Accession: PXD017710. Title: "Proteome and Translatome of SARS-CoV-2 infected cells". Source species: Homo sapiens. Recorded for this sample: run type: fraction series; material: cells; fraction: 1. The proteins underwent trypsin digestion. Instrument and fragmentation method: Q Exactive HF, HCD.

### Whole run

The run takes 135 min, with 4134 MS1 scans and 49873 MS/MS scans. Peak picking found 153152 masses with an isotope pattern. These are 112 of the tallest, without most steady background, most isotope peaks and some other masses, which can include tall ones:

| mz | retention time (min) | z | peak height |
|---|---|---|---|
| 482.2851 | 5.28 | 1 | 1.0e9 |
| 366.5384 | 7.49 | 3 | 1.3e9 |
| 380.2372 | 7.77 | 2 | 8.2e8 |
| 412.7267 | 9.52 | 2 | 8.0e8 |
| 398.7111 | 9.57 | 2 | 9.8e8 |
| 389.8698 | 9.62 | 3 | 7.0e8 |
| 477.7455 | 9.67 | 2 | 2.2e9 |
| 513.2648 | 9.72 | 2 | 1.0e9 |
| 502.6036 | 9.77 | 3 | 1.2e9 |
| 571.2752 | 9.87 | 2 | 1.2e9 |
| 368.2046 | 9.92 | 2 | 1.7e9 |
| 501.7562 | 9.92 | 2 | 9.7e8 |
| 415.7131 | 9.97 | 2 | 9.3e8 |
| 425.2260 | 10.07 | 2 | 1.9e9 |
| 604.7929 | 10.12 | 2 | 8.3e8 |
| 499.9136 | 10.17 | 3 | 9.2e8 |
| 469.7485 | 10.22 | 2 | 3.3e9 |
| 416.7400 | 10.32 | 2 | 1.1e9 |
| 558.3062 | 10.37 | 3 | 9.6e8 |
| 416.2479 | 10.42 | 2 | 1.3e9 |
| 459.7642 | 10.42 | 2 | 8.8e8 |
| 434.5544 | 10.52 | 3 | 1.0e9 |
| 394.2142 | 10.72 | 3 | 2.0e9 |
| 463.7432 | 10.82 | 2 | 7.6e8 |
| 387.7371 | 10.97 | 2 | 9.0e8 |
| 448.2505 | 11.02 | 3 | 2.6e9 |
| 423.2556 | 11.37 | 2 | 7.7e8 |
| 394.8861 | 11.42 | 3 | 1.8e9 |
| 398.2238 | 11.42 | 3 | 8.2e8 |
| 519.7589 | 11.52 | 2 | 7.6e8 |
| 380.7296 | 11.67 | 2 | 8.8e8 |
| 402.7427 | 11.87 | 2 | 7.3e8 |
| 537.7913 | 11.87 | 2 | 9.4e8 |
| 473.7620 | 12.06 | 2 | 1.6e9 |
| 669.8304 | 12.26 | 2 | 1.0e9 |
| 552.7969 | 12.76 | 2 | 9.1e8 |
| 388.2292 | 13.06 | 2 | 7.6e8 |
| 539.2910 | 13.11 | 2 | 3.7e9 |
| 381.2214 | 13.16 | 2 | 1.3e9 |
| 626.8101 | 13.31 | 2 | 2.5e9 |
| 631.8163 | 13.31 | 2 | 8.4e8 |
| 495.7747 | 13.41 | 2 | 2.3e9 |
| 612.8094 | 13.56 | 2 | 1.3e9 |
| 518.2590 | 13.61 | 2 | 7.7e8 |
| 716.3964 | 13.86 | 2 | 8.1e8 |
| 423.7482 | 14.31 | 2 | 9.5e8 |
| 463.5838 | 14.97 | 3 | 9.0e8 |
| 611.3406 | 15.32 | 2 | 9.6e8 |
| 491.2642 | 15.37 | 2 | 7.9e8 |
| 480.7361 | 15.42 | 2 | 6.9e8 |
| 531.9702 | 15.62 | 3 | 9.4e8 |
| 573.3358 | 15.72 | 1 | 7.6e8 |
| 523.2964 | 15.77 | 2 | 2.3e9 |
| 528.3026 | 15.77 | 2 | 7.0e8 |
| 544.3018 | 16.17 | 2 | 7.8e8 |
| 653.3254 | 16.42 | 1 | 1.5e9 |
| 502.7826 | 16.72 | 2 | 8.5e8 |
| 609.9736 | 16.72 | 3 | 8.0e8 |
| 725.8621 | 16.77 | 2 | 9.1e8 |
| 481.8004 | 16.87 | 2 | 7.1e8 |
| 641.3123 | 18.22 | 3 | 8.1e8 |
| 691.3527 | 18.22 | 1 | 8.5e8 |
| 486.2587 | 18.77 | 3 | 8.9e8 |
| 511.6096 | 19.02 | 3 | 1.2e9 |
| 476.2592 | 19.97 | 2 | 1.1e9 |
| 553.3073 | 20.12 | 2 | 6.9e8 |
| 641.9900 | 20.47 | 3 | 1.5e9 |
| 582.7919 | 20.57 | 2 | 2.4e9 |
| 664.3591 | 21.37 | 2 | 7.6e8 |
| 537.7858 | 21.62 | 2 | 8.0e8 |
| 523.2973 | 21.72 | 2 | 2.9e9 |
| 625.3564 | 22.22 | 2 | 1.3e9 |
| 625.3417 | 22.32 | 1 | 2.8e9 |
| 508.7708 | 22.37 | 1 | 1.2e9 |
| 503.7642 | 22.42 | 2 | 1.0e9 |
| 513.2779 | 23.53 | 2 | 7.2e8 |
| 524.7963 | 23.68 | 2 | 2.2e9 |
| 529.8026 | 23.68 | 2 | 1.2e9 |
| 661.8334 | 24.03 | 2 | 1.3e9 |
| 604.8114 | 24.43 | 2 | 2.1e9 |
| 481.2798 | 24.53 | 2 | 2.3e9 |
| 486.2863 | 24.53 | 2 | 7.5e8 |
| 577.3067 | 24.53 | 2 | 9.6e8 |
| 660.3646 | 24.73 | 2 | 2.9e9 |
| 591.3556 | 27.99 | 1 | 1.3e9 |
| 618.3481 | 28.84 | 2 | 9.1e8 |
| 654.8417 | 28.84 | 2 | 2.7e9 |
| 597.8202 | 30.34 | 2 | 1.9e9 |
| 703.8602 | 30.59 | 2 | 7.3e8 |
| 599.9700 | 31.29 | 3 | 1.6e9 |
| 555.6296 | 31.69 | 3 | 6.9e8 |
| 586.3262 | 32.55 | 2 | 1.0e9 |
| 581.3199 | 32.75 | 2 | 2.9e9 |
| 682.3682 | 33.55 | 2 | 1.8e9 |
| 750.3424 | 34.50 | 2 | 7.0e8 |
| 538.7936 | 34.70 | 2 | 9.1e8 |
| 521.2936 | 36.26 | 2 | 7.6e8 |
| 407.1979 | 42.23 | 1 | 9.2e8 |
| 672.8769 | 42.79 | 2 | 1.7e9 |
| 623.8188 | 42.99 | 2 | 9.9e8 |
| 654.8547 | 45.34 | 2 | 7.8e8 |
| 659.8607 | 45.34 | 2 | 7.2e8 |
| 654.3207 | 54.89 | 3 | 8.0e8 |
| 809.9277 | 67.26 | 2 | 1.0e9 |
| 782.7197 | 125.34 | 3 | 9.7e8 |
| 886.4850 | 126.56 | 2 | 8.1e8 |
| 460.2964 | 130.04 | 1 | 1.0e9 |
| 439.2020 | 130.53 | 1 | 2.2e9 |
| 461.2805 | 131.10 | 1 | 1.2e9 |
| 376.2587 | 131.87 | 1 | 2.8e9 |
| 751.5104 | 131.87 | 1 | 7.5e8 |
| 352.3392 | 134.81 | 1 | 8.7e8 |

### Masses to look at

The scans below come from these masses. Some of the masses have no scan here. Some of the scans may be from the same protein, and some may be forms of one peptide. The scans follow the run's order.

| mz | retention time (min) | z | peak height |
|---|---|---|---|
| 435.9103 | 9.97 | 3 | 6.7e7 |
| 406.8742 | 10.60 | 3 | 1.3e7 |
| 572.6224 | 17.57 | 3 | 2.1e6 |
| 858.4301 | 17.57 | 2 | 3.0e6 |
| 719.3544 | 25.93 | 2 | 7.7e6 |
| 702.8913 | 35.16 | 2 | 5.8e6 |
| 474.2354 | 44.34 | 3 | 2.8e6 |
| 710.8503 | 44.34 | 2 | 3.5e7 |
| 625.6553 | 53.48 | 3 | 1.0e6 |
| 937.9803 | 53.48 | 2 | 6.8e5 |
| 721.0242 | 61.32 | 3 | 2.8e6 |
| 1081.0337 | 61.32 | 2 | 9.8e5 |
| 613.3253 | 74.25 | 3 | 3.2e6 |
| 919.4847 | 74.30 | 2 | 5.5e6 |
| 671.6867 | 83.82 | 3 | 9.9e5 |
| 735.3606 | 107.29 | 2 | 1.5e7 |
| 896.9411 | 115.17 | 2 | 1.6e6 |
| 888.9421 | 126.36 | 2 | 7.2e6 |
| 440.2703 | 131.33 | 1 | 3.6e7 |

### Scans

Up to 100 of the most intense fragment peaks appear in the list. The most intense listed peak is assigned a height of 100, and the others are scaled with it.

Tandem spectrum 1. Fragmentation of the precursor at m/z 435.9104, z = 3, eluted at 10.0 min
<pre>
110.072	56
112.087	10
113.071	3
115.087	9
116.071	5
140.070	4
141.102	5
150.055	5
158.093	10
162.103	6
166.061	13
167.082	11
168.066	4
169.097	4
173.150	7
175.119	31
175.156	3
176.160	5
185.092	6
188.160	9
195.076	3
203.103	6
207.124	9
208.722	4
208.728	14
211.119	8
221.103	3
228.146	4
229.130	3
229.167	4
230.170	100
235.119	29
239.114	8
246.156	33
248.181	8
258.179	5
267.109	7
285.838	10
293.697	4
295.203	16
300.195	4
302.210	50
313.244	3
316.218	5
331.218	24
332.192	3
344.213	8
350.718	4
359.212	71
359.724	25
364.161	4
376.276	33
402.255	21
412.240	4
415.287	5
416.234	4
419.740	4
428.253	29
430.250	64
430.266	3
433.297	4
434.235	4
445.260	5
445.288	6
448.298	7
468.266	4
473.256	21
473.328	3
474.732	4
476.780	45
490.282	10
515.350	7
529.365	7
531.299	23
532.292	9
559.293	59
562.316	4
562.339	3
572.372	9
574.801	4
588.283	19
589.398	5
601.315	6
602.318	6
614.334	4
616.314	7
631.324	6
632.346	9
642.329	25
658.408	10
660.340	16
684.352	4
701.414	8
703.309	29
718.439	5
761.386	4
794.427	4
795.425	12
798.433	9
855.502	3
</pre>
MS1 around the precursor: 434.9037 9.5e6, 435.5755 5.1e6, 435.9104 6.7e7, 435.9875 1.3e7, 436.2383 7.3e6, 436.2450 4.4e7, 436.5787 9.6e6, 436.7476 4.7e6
Ranked matches:
1. (tmt)-NEDDARK(tmt) (0.90)
Fragment ions:
immonium R-NH3: 112.087
tag ion: 230.170
y2-NH3(2+): 258.179
y3-NH3(2+): 293.697
y3(2+): 302.210
a1: 316.218
b1: 344.213
y4-H2O(2+): 350.718
y4(2+): 359.724
y1: 376.276
a2: 445.260
b2: 473.256
y2-NH3: 515.350
b3: 588.283
y4-NH3: 701.414
b4: 703.309
y4: 718.439

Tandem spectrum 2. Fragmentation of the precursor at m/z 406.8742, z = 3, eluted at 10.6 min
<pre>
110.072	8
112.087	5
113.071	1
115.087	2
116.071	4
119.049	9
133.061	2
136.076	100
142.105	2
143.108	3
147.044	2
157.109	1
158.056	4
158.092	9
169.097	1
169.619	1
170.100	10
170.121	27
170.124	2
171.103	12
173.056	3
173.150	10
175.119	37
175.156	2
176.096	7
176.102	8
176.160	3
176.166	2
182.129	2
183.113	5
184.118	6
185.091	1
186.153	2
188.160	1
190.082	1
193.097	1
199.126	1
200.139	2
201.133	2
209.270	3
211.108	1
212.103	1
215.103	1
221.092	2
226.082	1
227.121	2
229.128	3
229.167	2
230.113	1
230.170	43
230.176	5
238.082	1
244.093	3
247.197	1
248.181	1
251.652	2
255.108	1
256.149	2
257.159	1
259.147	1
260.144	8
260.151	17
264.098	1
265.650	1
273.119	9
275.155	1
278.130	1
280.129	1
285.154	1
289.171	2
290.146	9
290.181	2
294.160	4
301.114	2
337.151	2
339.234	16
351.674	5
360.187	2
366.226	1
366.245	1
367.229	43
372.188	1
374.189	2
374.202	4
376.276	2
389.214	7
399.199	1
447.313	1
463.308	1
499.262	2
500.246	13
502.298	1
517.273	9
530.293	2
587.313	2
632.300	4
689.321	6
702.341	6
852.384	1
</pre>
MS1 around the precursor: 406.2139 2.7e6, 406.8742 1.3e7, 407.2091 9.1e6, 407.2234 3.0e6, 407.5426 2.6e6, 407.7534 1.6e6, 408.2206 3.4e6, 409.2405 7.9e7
Ranked matches:
1. (tmt)-HYGDQVDR (0.99)
Fragment ions:
immonium H: 110.072
immonium R-NH3: 112.087
immonium Y: 136.076
y1-H2O: 157.109
y1-NH3: 158.092
int(GD): 173.056
y1: 175.119
b1(2+): 184.118
int(YG-CO): 193.097
int(VD): 215.103
int(YG): 221.092
tag ion: 230.170
int(DQ): 244.093
b2(2+): 265.650
y2-NH3: 273.119
b3-H2O(2+): 285.154
y2: 290.146
b3(2+): 294.160
int(GDQ): 301.114
a1: 339.234
b4(2+): 351.674
b1: 367.229
y3-NH3: 372.188
y3: 389.214
y4-H2O: 499.262
y4-NH3: 500.246
a2: 502.298
y4: 517.273
b2: 530.293
b3: 587.313
y5: 632.300
y6: 689.321
b4: 702.341
y7: 852.384

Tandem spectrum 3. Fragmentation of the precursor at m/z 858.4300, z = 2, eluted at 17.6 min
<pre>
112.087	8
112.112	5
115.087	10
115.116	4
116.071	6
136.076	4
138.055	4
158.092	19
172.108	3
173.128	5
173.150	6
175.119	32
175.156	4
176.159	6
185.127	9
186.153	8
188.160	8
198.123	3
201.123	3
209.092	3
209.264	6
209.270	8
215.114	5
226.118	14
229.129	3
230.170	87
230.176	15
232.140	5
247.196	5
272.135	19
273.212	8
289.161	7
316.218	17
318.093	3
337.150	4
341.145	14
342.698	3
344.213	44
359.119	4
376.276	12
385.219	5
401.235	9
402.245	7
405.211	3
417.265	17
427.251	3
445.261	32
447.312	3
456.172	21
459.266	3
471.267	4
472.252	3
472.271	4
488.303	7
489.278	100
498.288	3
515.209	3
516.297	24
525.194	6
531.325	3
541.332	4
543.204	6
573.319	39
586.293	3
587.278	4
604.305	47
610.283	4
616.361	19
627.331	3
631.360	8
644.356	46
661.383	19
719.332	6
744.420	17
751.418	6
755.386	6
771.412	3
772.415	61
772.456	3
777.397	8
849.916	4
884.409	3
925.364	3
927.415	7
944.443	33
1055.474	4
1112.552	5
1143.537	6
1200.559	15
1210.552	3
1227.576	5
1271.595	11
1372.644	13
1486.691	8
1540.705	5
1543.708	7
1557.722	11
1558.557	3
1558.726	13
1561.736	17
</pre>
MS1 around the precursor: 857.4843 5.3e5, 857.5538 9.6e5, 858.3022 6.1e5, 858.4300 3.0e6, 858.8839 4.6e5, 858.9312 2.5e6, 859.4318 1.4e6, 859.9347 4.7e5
Ranked matches:
1. (tmt)-NTAGAQPQDDSIGGR (0.99)
Fragment ions:
immonium R-NH3: 112.087
y1-NH3: 158.092
int(SI-CO): 173.128
y1: 175.119
int(QP-CO): 198.123
int(SI): 201.123
y2-NH3: 215.114
int(QP): 226.118
tag ion: 230.170
y2: 232.140
y3-NH3: 272.135
y3: 289.161
a1: 316.218
int(DDS): 318.093
int(PQD): 341.145
b1: 344.213
int(QDD): 359.119
y4-NH3: 385.219
y4: 402.245
a2: 417.265
b2-H2O: 427.251
b2: 445.261
int(PQDD): 456.172
y5-H2O: 471.267
y5-NH3: 472.252
a3: 488.303
y5: 489.278
b3-H2O: 498.288
b3: 516.297
int(PQDDS): 543.204
b4: 573.319
y6-H2O: 586.293
y6-NH3: 587.278
y6: 604.305
a5: 616.361
b5-NH3: 627.331
b5: 644.356
y7: 719.332
a6: 744.420
b6-NH3: 755.386
b6: 772.415
prec-NH3(2+): 849.916
y9-NH3: 927.415
y9: 944.443
y10-NH3: 1055.474
b9: 1112.552
y11: 1143.537
y12: 1200.559
b10-NH3: 1210.552
b10: 1227.576
y13: 1271.595
y14: 1372.644

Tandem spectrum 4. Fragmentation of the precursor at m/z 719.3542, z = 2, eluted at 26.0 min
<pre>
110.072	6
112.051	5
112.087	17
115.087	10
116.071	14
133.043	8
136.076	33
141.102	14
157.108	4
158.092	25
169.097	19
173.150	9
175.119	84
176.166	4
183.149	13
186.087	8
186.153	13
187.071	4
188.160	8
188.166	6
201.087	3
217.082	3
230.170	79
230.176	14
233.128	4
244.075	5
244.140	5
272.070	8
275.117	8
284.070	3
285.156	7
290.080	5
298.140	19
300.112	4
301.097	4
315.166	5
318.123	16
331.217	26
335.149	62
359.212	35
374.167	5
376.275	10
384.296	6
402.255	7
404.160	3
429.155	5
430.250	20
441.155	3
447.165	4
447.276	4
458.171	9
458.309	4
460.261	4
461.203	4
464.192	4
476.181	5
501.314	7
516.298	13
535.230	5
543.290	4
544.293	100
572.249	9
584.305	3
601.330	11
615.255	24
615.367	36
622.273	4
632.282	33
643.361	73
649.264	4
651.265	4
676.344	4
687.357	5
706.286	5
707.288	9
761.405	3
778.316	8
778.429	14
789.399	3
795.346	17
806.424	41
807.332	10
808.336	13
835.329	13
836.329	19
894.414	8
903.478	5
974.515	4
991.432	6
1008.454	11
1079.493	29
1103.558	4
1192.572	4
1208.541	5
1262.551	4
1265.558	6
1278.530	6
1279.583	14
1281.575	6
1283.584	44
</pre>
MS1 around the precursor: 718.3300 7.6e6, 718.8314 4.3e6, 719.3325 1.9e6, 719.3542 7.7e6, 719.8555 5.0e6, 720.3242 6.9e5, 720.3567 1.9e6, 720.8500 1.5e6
Ranked matches:
1. (tmt)-EANVYPAEC(cam)R (0.99)
Fragment ions:
immonium R-NH3: 112.087
immonium C(cam): 133.043
immonium Y: 136.076
int(PA-CO): 141.102
y1-H2O: 157.108
y1-NH3: 158.092
int(PA): 169.097
y1: 175.119
int(AN): 186.087
int(AE): 201.087
tag ion: 230.170
int(EC(cam)-H2O): 272.070
int(ANV): 285.156
int(EC(cam)): 290.080
int(PAE): 298.140
y2-NH3: 318.123
a1: 331.217
y2: 335.149
b1: 359.212
a2: 402.255
b2: 430.250
y3-NH3: 447.165
int(PAEC(cam)): 458.171
int(YPAE): 461.203
y3: 464.192
a3: 516.298
y4: 535.230
b3: 544.293
y5-NH3: 615.255
a4: 615.367
y5: 632.282
b4: 643.361
y6-NH3: 778.316
a5: 778.429
b5-NH3: 789.399
y6: 795.346
b5: 806.424
y7: 894.414
b6: 903.478
b7: 974.515
y8-NH3: 991.432
y8: 1008.454
y9: 1079.493
b8: 1103.558

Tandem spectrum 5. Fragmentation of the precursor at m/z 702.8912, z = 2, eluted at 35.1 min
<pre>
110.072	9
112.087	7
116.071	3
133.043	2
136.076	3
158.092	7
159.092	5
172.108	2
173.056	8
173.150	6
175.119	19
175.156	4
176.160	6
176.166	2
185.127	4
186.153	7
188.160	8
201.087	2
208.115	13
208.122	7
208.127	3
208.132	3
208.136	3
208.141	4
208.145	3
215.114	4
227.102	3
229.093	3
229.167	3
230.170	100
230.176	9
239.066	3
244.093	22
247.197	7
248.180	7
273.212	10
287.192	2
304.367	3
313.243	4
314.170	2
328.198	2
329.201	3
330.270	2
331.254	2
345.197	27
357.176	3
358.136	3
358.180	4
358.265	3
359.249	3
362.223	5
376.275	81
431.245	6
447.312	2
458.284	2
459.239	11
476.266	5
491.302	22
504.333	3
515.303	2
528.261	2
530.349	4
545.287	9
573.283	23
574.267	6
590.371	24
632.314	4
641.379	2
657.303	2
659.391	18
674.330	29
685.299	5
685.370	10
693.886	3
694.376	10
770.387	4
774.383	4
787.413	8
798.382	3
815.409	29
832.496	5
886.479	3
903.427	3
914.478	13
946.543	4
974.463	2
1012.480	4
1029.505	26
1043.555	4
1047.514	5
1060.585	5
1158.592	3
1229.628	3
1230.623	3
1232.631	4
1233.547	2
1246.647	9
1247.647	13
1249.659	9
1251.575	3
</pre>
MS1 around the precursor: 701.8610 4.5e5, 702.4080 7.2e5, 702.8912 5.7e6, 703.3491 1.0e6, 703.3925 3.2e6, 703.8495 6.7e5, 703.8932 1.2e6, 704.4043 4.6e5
Ranked matches:
1. (tmt)-DNNEIVDK(tmt) (0.99)
Fragment ions:
tag ion: 230.170
b1: 345.197
int(NEI): 357.176
int(NNE): 358.136
y1-H2O: 358.265
y1-NH3: 359.249
y1: 376.275
a2: 431.245
b2: 459.239
y2: 491.302
a3: 545.287
b3: 573.283
y3: 590.371
b4-NH3: 685.299
prec-H2O(2+): 693.886
prec-NH3(2+): 694.376
a5: 787.413
b5-NH3: 798.382
b5: 815.409
y5: 832.496
a6: 886.479
b6: 914.478
y6: 946.543
b7-NH3: 1012.480
b7: 1029.505
y7-NH3: 1043.555
y7: 1060.585

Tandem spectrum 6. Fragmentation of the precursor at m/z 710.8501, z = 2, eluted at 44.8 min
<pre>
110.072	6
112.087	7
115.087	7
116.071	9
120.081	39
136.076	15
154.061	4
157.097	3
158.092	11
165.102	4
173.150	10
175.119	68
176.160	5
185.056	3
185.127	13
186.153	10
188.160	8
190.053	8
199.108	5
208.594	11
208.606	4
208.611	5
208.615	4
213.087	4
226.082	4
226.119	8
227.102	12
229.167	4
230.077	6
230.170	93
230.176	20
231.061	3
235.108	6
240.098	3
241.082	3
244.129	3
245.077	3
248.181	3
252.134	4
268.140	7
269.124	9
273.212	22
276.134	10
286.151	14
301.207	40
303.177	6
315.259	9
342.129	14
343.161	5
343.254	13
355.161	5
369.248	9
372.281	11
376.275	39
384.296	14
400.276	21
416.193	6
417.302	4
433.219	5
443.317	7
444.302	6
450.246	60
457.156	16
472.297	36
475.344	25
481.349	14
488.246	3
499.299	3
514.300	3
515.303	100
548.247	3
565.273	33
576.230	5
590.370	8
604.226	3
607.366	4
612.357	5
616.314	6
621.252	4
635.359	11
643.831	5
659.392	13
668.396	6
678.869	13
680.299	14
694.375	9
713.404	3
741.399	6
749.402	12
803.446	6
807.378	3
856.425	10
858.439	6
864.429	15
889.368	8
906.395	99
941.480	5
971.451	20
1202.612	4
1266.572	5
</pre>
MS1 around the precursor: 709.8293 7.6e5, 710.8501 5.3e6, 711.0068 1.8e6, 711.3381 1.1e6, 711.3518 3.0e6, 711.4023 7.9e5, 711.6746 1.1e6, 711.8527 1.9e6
Ranked matches:
1. (tmt)-AVDPEDDFQR (0.99)
Fragment ions:
immonium R-NH3: 112.087
immonium F: 120.081
y1-NH3: 158.092
y1: 175.119
int(PE-CO): 199.108
int(DP): 213.087
int(PE): 227.102
tag ion: 230.170
int(DD): 231.061
int(ED): 245.077
a1: 273.212
int(FQ): 276.134
y2-NH3: 286.151
b1: 301.207
y2: 303.177
int(DPE): 342.129
a2: 372.281
b2: 400.276
y3-NH3: 433.219
y3: 450.246
int(DPED): 457.156
b3: 515.303
y4-NH3: 548.247
y4: 565.273
int(PEDDF): 604.226
b4: 612.357
y5: 680.299
a5: 713.404
b5: 741.399
b6: 856.425
y7-NH3: 889.368
y7: 906.395
b7: 971.451

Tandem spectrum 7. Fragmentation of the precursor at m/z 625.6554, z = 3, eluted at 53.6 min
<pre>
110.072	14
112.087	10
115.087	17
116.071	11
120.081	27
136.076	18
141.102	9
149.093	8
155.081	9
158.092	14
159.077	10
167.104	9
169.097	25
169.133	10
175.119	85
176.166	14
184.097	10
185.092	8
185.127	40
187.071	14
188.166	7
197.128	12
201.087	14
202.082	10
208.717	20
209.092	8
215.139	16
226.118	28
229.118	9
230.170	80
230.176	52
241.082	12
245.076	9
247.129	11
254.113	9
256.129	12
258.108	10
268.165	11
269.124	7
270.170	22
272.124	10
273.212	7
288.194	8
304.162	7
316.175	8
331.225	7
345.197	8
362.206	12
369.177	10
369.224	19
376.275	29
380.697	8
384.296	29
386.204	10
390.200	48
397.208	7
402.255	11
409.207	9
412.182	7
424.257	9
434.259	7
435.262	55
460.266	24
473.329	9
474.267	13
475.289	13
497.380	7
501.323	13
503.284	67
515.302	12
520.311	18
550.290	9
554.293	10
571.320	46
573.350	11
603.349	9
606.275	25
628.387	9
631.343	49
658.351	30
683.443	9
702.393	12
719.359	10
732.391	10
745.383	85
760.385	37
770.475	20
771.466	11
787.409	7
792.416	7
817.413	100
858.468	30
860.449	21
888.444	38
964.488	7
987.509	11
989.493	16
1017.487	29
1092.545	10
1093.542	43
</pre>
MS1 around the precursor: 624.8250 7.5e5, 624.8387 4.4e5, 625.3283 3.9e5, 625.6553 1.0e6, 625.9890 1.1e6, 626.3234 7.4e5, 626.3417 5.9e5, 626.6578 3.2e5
Ranked matches:
1. (tmt)-C(cam)LQEGAEISSPAVER (0.99)
Fragment ions:
immonium R-NH3: 112.087
y1-NH3: 158.092
y1: 175.119
tag ion: 230.170
int(SSP-H2O): 254.113
int(SPA): 256.129
int(EGA): 258.108
int(PAV): 268.165
int(SSP): 272.124
y2: 304.162
a1: 362.206
y3-NH3: 386.204
b1: 390.200
int(PAVE): 397.208
y4: 474.267
a2: 475.289
b2: 503.284
y5-NH3: 554.293
y5: 571.320
a3: 603.349
b3: 631.343
y6: 658.351
a4: 732.391
y7: 745.383
b4: 760.385
b5: 817.413
y8: 858.468
a6: 860.449
b6: 888.444
y9: 987.509
a7: 989.493
b7: 1017.487

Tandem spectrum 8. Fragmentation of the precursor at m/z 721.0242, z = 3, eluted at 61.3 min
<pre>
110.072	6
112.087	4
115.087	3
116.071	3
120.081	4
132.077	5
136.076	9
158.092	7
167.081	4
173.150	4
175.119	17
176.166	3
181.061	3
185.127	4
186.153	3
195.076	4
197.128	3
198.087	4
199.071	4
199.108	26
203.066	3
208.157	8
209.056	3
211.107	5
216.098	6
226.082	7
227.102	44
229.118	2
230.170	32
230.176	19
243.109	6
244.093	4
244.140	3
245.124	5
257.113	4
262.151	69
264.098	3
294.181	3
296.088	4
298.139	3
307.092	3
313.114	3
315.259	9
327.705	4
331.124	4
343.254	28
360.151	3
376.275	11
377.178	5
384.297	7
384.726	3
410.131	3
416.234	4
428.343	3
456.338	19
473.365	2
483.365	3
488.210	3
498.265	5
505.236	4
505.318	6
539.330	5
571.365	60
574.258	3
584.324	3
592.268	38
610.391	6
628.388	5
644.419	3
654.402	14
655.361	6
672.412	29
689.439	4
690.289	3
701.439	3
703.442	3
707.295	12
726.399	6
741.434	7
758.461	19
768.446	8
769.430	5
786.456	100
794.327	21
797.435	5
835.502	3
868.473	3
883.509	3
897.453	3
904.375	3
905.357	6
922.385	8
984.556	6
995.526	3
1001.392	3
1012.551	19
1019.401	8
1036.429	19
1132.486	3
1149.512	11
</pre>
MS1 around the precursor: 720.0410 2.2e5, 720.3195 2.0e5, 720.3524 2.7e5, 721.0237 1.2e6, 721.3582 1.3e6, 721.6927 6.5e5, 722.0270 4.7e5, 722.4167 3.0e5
Ranked matches:
1. (tmt)-LLDTNPEINQSDSQDSR (0.99)
Fragment ions:
immonium R-NH3: 112.087
y1-NH3: 158.092
y1: 175.119
int(TN-H2O): 198.087
int(PE-CO): 199.108
int(SD): 203.066
int(TN): 216.098
int(PE): 227.102
int(LD): 229.118
tag ion: 230.170
int(NQ): 243.109
int(QD): 244.093
y2-H2O: 244.140
y2-NH3: 245.124
y2: 262.151
int(DTN-H2O): 313.114
a1: 315.259
int(DTN): 331.124
b1: 343.254
y3-NH3: 360.151
y3: 377.178
a2: 428.343
b2: 456.338
y4-NH3: 488.210
y4: 505.236
b3: 571.365
y5-H2O: 574.258
y5: 592.268
a4: 644.419
b4-H2O: 654.402
b4: 672.412
y6: 707.295
a5: 758.461
b5-H2O: 768.446
b5-NH3: 769.430
b5: 786.456
y7: 794.327
b6: 883.509
y8-H2O: 904.375
y8-NH3: 905.357
y8: 922.385
a7: 984.556
b7-NH3: 995.526
b7: 1012.551
y9-NH3: 1019.401
y9: 1036.429
y10-NH3: 1132.486
y10: 1149.512

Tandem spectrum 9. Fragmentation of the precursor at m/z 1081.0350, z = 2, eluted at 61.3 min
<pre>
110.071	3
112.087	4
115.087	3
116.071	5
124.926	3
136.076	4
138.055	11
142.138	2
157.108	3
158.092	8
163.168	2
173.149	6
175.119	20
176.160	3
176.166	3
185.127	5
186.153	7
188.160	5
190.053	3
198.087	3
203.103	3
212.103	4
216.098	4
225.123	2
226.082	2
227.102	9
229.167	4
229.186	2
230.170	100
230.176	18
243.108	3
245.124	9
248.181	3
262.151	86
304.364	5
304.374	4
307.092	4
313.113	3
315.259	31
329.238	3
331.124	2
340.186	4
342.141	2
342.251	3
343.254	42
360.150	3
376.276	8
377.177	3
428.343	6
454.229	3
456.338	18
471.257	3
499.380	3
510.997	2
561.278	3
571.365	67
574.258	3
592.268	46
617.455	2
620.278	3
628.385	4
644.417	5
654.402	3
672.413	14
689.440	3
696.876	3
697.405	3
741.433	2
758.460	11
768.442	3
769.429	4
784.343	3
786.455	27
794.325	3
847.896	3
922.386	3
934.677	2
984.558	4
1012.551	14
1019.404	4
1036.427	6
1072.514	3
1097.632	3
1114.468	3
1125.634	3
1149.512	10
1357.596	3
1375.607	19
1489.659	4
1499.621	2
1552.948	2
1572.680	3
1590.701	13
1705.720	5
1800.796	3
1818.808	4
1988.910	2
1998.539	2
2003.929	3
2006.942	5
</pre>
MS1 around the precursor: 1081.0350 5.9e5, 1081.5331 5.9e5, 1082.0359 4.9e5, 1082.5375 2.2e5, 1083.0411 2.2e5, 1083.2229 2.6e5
Same neutral mass as scan 8, at another charge and at about the same time. Recurring here: that scan's y1, y2, y3, y5, y7, y8, y9 and y10.
Ranked matches:
1. (tmt)-LLDTNPEINQSDSQDSR (0.99)
Fragment ions:
immonium R-NH3: 112.087
y1-H2O: 157.108
y1-NH3: 158.092
y1: 175.119
int(TN-H2O): 198.087
int(NP): 212.103
int(TN): 216.098
int(PE): 227.102
tag ion: 230.170
int(NQ): 243.108
y2-NH3: 245.124
y2: 262.151
int(DTN-H2O): 313.113
a1: 315.259
int(DTN): 331.124
int(PEI): 340.186
b1: 343.254
y3-NH3: 360.150
y3: 377.177
a2: 428.343
int(NPEI): 454.229
b2: 456.338
b3: 571.365
y5-H2O: 574.258
y5: 592.268
a4: 644.417
b4-H2O: 654.402
b4: 672.413
a5: 758.460
b5-H2O: 768.442
b5-NH3: 769.429
b5: 786.455
y7: 794.325
y8: 922.386
a7: 984.558
b7: 1012.551
y9-NH3: 1019.404
y9: 1036.427
prec-NH3(2+): 1072.514
a8: 1097.632
b8: 1125.634
y10: 1149.512
y12-H2O: 1357.596
y12: 1375.607
y13: 1489.659
y14-H2O: 1572.680
y14: 1590.701
y15: 1705.720
y16-H2O: 1800.796
y16: 1818.808

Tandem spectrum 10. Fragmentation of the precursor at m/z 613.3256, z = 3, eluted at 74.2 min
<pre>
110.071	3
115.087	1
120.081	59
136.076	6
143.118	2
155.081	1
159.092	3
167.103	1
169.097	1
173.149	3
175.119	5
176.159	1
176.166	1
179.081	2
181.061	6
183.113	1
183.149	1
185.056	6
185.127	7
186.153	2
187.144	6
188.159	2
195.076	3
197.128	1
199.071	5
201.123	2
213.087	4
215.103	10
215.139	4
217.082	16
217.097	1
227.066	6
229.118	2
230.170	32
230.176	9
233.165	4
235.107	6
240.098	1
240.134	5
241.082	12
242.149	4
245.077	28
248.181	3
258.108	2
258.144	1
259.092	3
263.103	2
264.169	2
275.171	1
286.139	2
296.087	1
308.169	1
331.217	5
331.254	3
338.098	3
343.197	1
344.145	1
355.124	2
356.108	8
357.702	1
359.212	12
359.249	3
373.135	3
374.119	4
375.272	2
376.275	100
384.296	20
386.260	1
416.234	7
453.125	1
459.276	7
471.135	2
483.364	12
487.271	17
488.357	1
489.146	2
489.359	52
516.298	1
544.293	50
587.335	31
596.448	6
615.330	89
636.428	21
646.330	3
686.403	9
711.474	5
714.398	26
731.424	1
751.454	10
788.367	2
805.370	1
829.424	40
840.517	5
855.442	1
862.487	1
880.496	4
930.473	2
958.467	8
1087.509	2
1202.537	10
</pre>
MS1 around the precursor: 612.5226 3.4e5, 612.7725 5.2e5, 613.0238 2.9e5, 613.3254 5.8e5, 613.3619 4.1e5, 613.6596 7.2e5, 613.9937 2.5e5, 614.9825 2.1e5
Ranked matches:
1. (tmt)-EGAGAVDEEDFIK(tmt) (0.99)
Fragment ions:
immonium F: 120.081
int(VD): 215.103
int(DE-CO): 217.082
int(DE-H2O): 227.066
tag ion: 230.170
int(DF-CO): 235.107
int(EE-H2O): 241.082
int(DE): 245.077
int(EE): 259.092
int(DF): 263.103
int(AVD): 286.139
a1: 331.217
int(VDE): 344.145
int(DEE-H2O): 356.108
b1: 359.212
y1-NH3: 359.249
int(DEE): 374.119
y1: 376.275
b2: 416.234
a3: 459.276
b3: 487.271
int(DEED): 489.146
y2: 489.359
a4: 516.298
b4: 544.293
a5: 587.335
b5: 615.330
y3: 636.428
a6: 686.403
b6: 714.398
y4: 751.454
b7: 829.424
y5-H2O: 862.487
y5: 880.496
a8: 930.473
b8: 958.467
b9: 1087.509
b10: 1202.537

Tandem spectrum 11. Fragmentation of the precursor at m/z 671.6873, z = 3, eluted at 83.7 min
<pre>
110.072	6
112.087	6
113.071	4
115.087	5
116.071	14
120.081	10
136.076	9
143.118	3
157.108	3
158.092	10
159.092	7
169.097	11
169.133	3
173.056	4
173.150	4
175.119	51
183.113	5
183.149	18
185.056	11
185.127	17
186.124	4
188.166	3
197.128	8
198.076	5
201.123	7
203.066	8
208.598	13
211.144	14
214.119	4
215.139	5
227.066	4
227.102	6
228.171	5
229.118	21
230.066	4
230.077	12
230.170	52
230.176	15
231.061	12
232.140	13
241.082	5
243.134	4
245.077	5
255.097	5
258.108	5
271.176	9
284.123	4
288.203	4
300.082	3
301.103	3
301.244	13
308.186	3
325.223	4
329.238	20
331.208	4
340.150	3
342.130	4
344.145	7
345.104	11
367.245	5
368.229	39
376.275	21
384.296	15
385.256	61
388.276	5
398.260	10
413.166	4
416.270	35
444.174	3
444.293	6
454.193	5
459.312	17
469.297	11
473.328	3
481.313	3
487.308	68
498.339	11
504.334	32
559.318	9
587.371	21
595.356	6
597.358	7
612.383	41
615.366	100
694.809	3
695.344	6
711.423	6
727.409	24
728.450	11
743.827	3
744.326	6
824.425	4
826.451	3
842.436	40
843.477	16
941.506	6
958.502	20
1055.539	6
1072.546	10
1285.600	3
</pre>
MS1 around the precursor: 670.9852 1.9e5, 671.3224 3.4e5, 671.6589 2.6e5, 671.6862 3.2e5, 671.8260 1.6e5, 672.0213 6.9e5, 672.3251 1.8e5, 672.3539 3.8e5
Ranked matches:
1. (tmt)-VSAQLDDNVDDNIPLR (0.99)
Fragment ions:
immonium R-NH3: 112.087
y1-H2O: 157.108
y1-NH3: 158.092
y1: 175.119
int(IP-CO): 183.149
int(NV-CO): 186.124
int(LD-CO): 201.123
int(DD-CO): 203.066
int(IP): 211.144
int(NV): 214.119
int(LD): 229.118
int(DN): 230.077
tag ion: 230.170
int(DD): 231.061
y2-NH3: 271.176
y2: 288.203
a1: 301.244
b1: 329.238
int(LDD): 344.145
int(DDN): 345.104
y3-H2O: 367.245
y3-NH3: 368.229
y3: 385.256
a2: 388.276
b2-H2O: 398.260
b2: 416.270
int(DDNV): 444.174
a3: 459.312
b3-H2O: 469.297
y4-NH3: 481.313
b3: 487.308
y4: 498.339
a4: 587.371
y5-NH3: 595.356
b4-H2O: 597.358
y5: 612.383
b4: 615.366
b5-NH3: 711.423
y6: 727.409
b5: 728.450
y7-H2O: 824.425
b6-NH3: 826.451
y7: 842.436
b6: 843.477
y8: 941.506
b7: 958.502
y9: 1055.539
b8: 1072.546
y11: 1285.600

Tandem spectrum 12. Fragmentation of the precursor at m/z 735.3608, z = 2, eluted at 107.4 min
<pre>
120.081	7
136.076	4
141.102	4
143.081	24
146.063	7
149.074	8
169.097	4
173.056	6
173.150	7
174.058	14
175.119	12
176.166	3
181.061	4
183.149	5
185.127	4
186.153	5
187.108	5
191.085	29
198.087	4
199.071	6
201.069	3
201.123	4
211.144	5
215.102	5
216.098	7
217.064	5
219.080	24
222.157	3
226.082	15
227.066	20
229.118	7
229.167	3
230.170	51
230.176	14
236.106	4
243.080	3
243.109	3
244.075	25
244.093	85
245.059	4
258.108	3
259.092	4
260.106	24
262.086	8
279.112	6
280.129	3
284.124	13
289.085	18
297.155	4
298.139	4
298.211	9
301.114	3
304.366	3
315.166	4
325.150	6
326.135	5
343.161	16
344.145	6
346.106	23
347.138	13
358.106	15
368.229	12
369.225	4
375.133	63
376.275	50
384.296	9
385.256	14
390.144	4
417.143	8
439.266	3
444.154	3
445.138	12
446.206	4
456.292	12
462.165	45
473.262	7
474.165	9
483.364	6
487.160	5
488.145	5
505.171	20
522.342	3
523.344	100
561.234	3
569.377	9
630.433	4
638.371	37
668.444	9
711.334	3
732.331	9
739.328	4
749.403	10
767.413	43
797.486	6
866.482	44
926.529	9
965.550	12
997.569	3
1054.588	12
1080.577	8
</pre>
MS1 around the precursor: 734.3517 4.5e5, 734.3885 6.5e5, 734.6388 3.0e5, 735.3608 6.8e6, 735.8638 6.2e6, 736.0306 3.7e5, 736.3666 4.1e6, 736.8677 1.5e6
Ranked matches:
1. NM(ox)QDVVEDFK(tmt) (0.99)
Fragment ions:
immonium F: 120.081
b2-CH4SO: 198.087
tag ion: 230.170
b2-H2O: 244.075
b2-NH3: 245.059
b2: 262.086
int(VED-H2O): 326.135
int(QDV): 343.161
int(VED): 344.145
y1: 376.275
b3: 390.144
b4-H2O: 487.160
b4-NH3: 488.145
b4: 505.171
y2: 523.344
y3: 638.371
y4-H2O: 749.403
y4: 767.413
y5: 866.482
y6: 965.550
y7: 1080.577

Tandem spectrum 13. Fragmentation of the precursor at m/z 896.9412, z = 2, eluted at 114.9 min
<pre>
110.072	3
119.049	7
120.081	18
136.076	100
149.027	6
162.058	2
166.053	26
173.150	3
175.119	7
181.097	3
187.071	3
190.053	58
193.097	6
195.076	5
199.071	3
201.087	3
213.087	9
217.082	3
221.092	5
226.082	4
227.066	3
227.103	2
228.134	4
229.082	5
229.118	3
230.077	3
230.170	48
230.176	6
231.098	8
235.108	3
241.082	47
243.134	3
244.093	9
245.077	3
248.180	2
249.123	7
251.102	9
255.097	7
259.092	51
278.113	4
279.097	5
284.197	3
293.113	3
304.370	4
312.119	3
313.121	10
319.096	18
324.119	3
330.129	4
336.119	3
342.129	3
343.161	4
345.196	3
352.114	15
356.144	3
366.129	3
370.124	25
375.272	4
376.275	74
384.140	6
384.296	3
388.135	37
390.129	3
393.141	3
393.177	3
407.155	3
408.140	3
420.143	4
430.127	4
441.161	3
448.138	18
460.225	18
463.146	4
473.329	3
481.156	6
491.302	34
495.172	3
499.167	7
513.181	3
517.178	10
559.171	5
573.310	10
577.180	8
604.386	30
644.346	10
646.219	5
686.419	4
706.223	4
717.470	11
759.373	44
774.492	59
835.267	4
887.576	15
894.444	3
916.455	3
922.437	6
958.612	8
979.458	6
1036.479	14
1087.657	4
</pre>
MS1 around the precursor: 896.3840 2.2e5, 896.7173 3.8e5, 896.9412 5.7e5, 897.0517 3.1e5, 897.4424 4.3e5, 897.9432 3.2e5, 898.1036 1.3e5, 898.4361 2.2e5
Ranked matches:
1. (ac)-M(ox)EEEEEAIGLLDK(tmt) (0.99)
Fragment ions:
a1: 162.058
b1: 190.053
tag ion: 230.170
b2-CH4SO: 255.097
int(IGL): 284.197
int(EEA-H2O): 312.119
b2: 319.096
int(EEA): 330.129
int(EEE-H2O): 370.124
y1: 376.275
b3-CH4SO: 384.140
int(EEE): 388.135
a3: 420.143
b3-H2O: 430.127
b3: 448.138
y2: 491.302
b4-CH4SO: 513.181
int(EEEE): 517.178
b4-H2O: 559.171
b4: 577.180
y3: 604.386
b5: 706.223
y4: 717.470
y5: 774.492
b6: 835.267
y6: 887.576
y7: 958.612
y8: 1087.657

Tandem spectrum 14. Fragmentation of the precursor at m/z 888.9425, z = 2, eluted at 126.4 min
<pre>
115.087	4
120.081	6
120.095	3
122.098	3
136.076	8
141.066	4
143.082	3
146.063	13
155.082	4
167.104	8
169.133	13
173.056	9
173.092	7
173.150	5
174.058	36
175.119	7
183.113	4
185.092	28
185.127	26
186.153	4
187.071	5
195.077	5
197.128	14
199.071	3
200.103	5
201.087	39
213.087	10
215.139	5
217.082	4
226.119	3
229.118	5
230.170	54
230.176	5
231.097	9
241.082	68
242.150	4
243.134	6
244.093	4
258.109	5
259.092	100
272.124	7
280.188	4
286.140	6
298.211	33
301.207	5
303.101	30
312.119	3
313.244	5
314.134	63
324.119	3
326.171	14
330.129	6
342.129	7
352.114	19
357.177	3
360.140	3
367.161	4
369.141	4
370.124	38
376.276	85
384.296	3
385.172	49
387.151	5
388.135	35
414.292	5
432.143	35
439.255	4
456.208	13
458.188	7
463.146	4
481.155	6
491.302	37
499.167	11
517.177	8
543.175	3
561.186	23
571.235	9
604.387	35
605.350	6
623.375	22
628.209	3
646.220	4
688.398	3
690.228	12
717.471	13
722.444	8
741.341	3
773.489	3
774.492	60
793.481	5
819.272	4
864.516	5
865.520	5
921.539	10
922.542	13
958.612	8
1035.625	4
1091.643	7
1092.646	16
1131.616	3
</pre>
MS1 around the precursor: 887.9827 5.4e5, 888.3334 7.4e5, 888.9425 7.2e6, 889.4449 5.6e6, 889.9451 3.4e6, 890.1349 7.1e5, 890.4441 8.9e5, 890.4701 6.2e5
Compared with scan 13, this peptide measures about 16.00 Da lighter. Recurring here: that scan's y1, y2, y3, y4, y5 and y7. Shifted by that mass: that scan's b1 to 174.058, b2 to 303.101, b3 to 432.143, b4 to 561.186, b5 to 690.228.
Ranked matches:
1. (ac)-MEEEEEAIGLLDK(tmt) (0.99)
Fragment ions:
a1: 146.063
b1: 174.058
tag ion: 230.170
int(AIG): 242.150
b2: 303.101
int(EEA-H2O): 312.119
int(EEA): 330.129
int(EEE-H2O): 370.124
y1: 376.276
int(EEE): 388.135
b3: 432.143
y2: 491.302
int(EEEE): 517.177
b4-H2O: 543.175
b4: 561.186
y3: 604.387
b5: 690.228
y4: 717.471
y5: 774.492
b6: 819.272
y7: 958.612

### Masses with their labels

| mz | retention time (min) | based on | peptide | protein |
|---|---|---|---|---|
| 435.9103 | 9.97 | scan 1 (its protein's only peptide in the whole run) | (tmt)-NEDDARK(tmt) | RBM12 (rests on one peptide) |
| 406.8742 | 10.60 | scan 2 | (tmt)-HYGDQVDR | ELAC2 |
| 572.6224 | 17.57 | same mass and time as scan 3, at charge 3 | (tmt)-NTAGAQPQDDSIGGR | TRIP12 |
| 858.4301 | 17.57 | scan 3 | (tmt)-NTAGAQPQDDSIGGR | TRIP12 |
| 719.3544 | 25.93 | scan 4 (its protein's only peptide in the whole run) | (tmt)-EANVYPAEC(cam)R | POLR1B (rests on one peptide) |
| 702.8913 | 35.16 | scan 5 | (tmt)-DNNEIVDK(tmt) | ABR (or a close relative) |
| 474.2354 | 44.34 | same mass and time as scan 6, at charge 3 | (tmt)-AVDPEDDFQR | EBNA1BP2 |
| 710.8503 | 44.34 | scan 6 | (tmt)-AVDPEDDFQR | EBNA1BP2 |
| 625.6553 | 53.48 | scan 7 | (tmt)-C(cam)LQEGAEISSPAVER | ELAC2 |
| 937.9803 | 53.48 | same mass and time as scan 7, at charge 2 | (tmt)-C(cam)LQEGAEISSPAVER | ELAC2 |
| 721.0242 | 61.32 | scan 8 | (tmt)-LLDTNPEINQSDSQDSR | TRIP12 |
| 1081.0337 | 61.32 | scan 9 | (tmt)-LLDTNPEINQSDSQDSR | TRIP12 |
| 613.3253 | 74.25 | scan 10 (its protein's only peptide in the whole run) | (tmt)-EGAGAVDEEDFIK(tmt) | CLASP1 (rests on one peptide) |
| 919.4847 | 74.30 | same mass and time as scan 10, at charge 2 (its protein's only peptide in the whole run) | (tmt)-EGAGAVDEEDFIK(tmt) | CLASP1 (rests on one peptide) |
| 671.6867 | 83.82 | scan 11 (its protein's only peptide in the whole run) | (tmt)-VSAQLDDNVDDNIPLR | SNX13 (rests on one peptide) |
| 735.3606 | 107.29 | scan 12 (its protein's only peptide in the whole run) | NM(ox)QDVVEDFK(tmt) | KRT75 (or a close relative), a contaminant (rests on one peptide) |
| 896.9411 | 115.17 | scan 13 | (ac)-M(ox)EEEEEAIGLLDK(tmt) | ABR |
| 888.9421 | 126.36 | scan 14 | (ac)-MEEEEEAIGLLDK(tmt) | ABR |
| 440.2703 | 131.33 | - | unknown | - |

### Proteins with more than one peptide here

- Scans 2 and 7: 2 peptides of Zinc phosphodiesterase ELAC protein 2 (ELAC2, Q9BQ52). These scans cover residues 527-534 and 609-623 of its 826 residues.
- Scans 3, 8 and 9: 2 peptides of E3 ubiquitin-protein ligase TRIP12 (TRIP12, Q14669). These scans cover residues 19-33 and 1565-1581 of its 1992 residues.
- Scans 5, 13 and 14: 2 peptides of Isoform Short of Active breakpoint cluster region-related protein (ABR, Q12979-2). These scans cover residues 1-13 and 545-552 of its 822 residues. 1 of the peptides could also come from a close relative.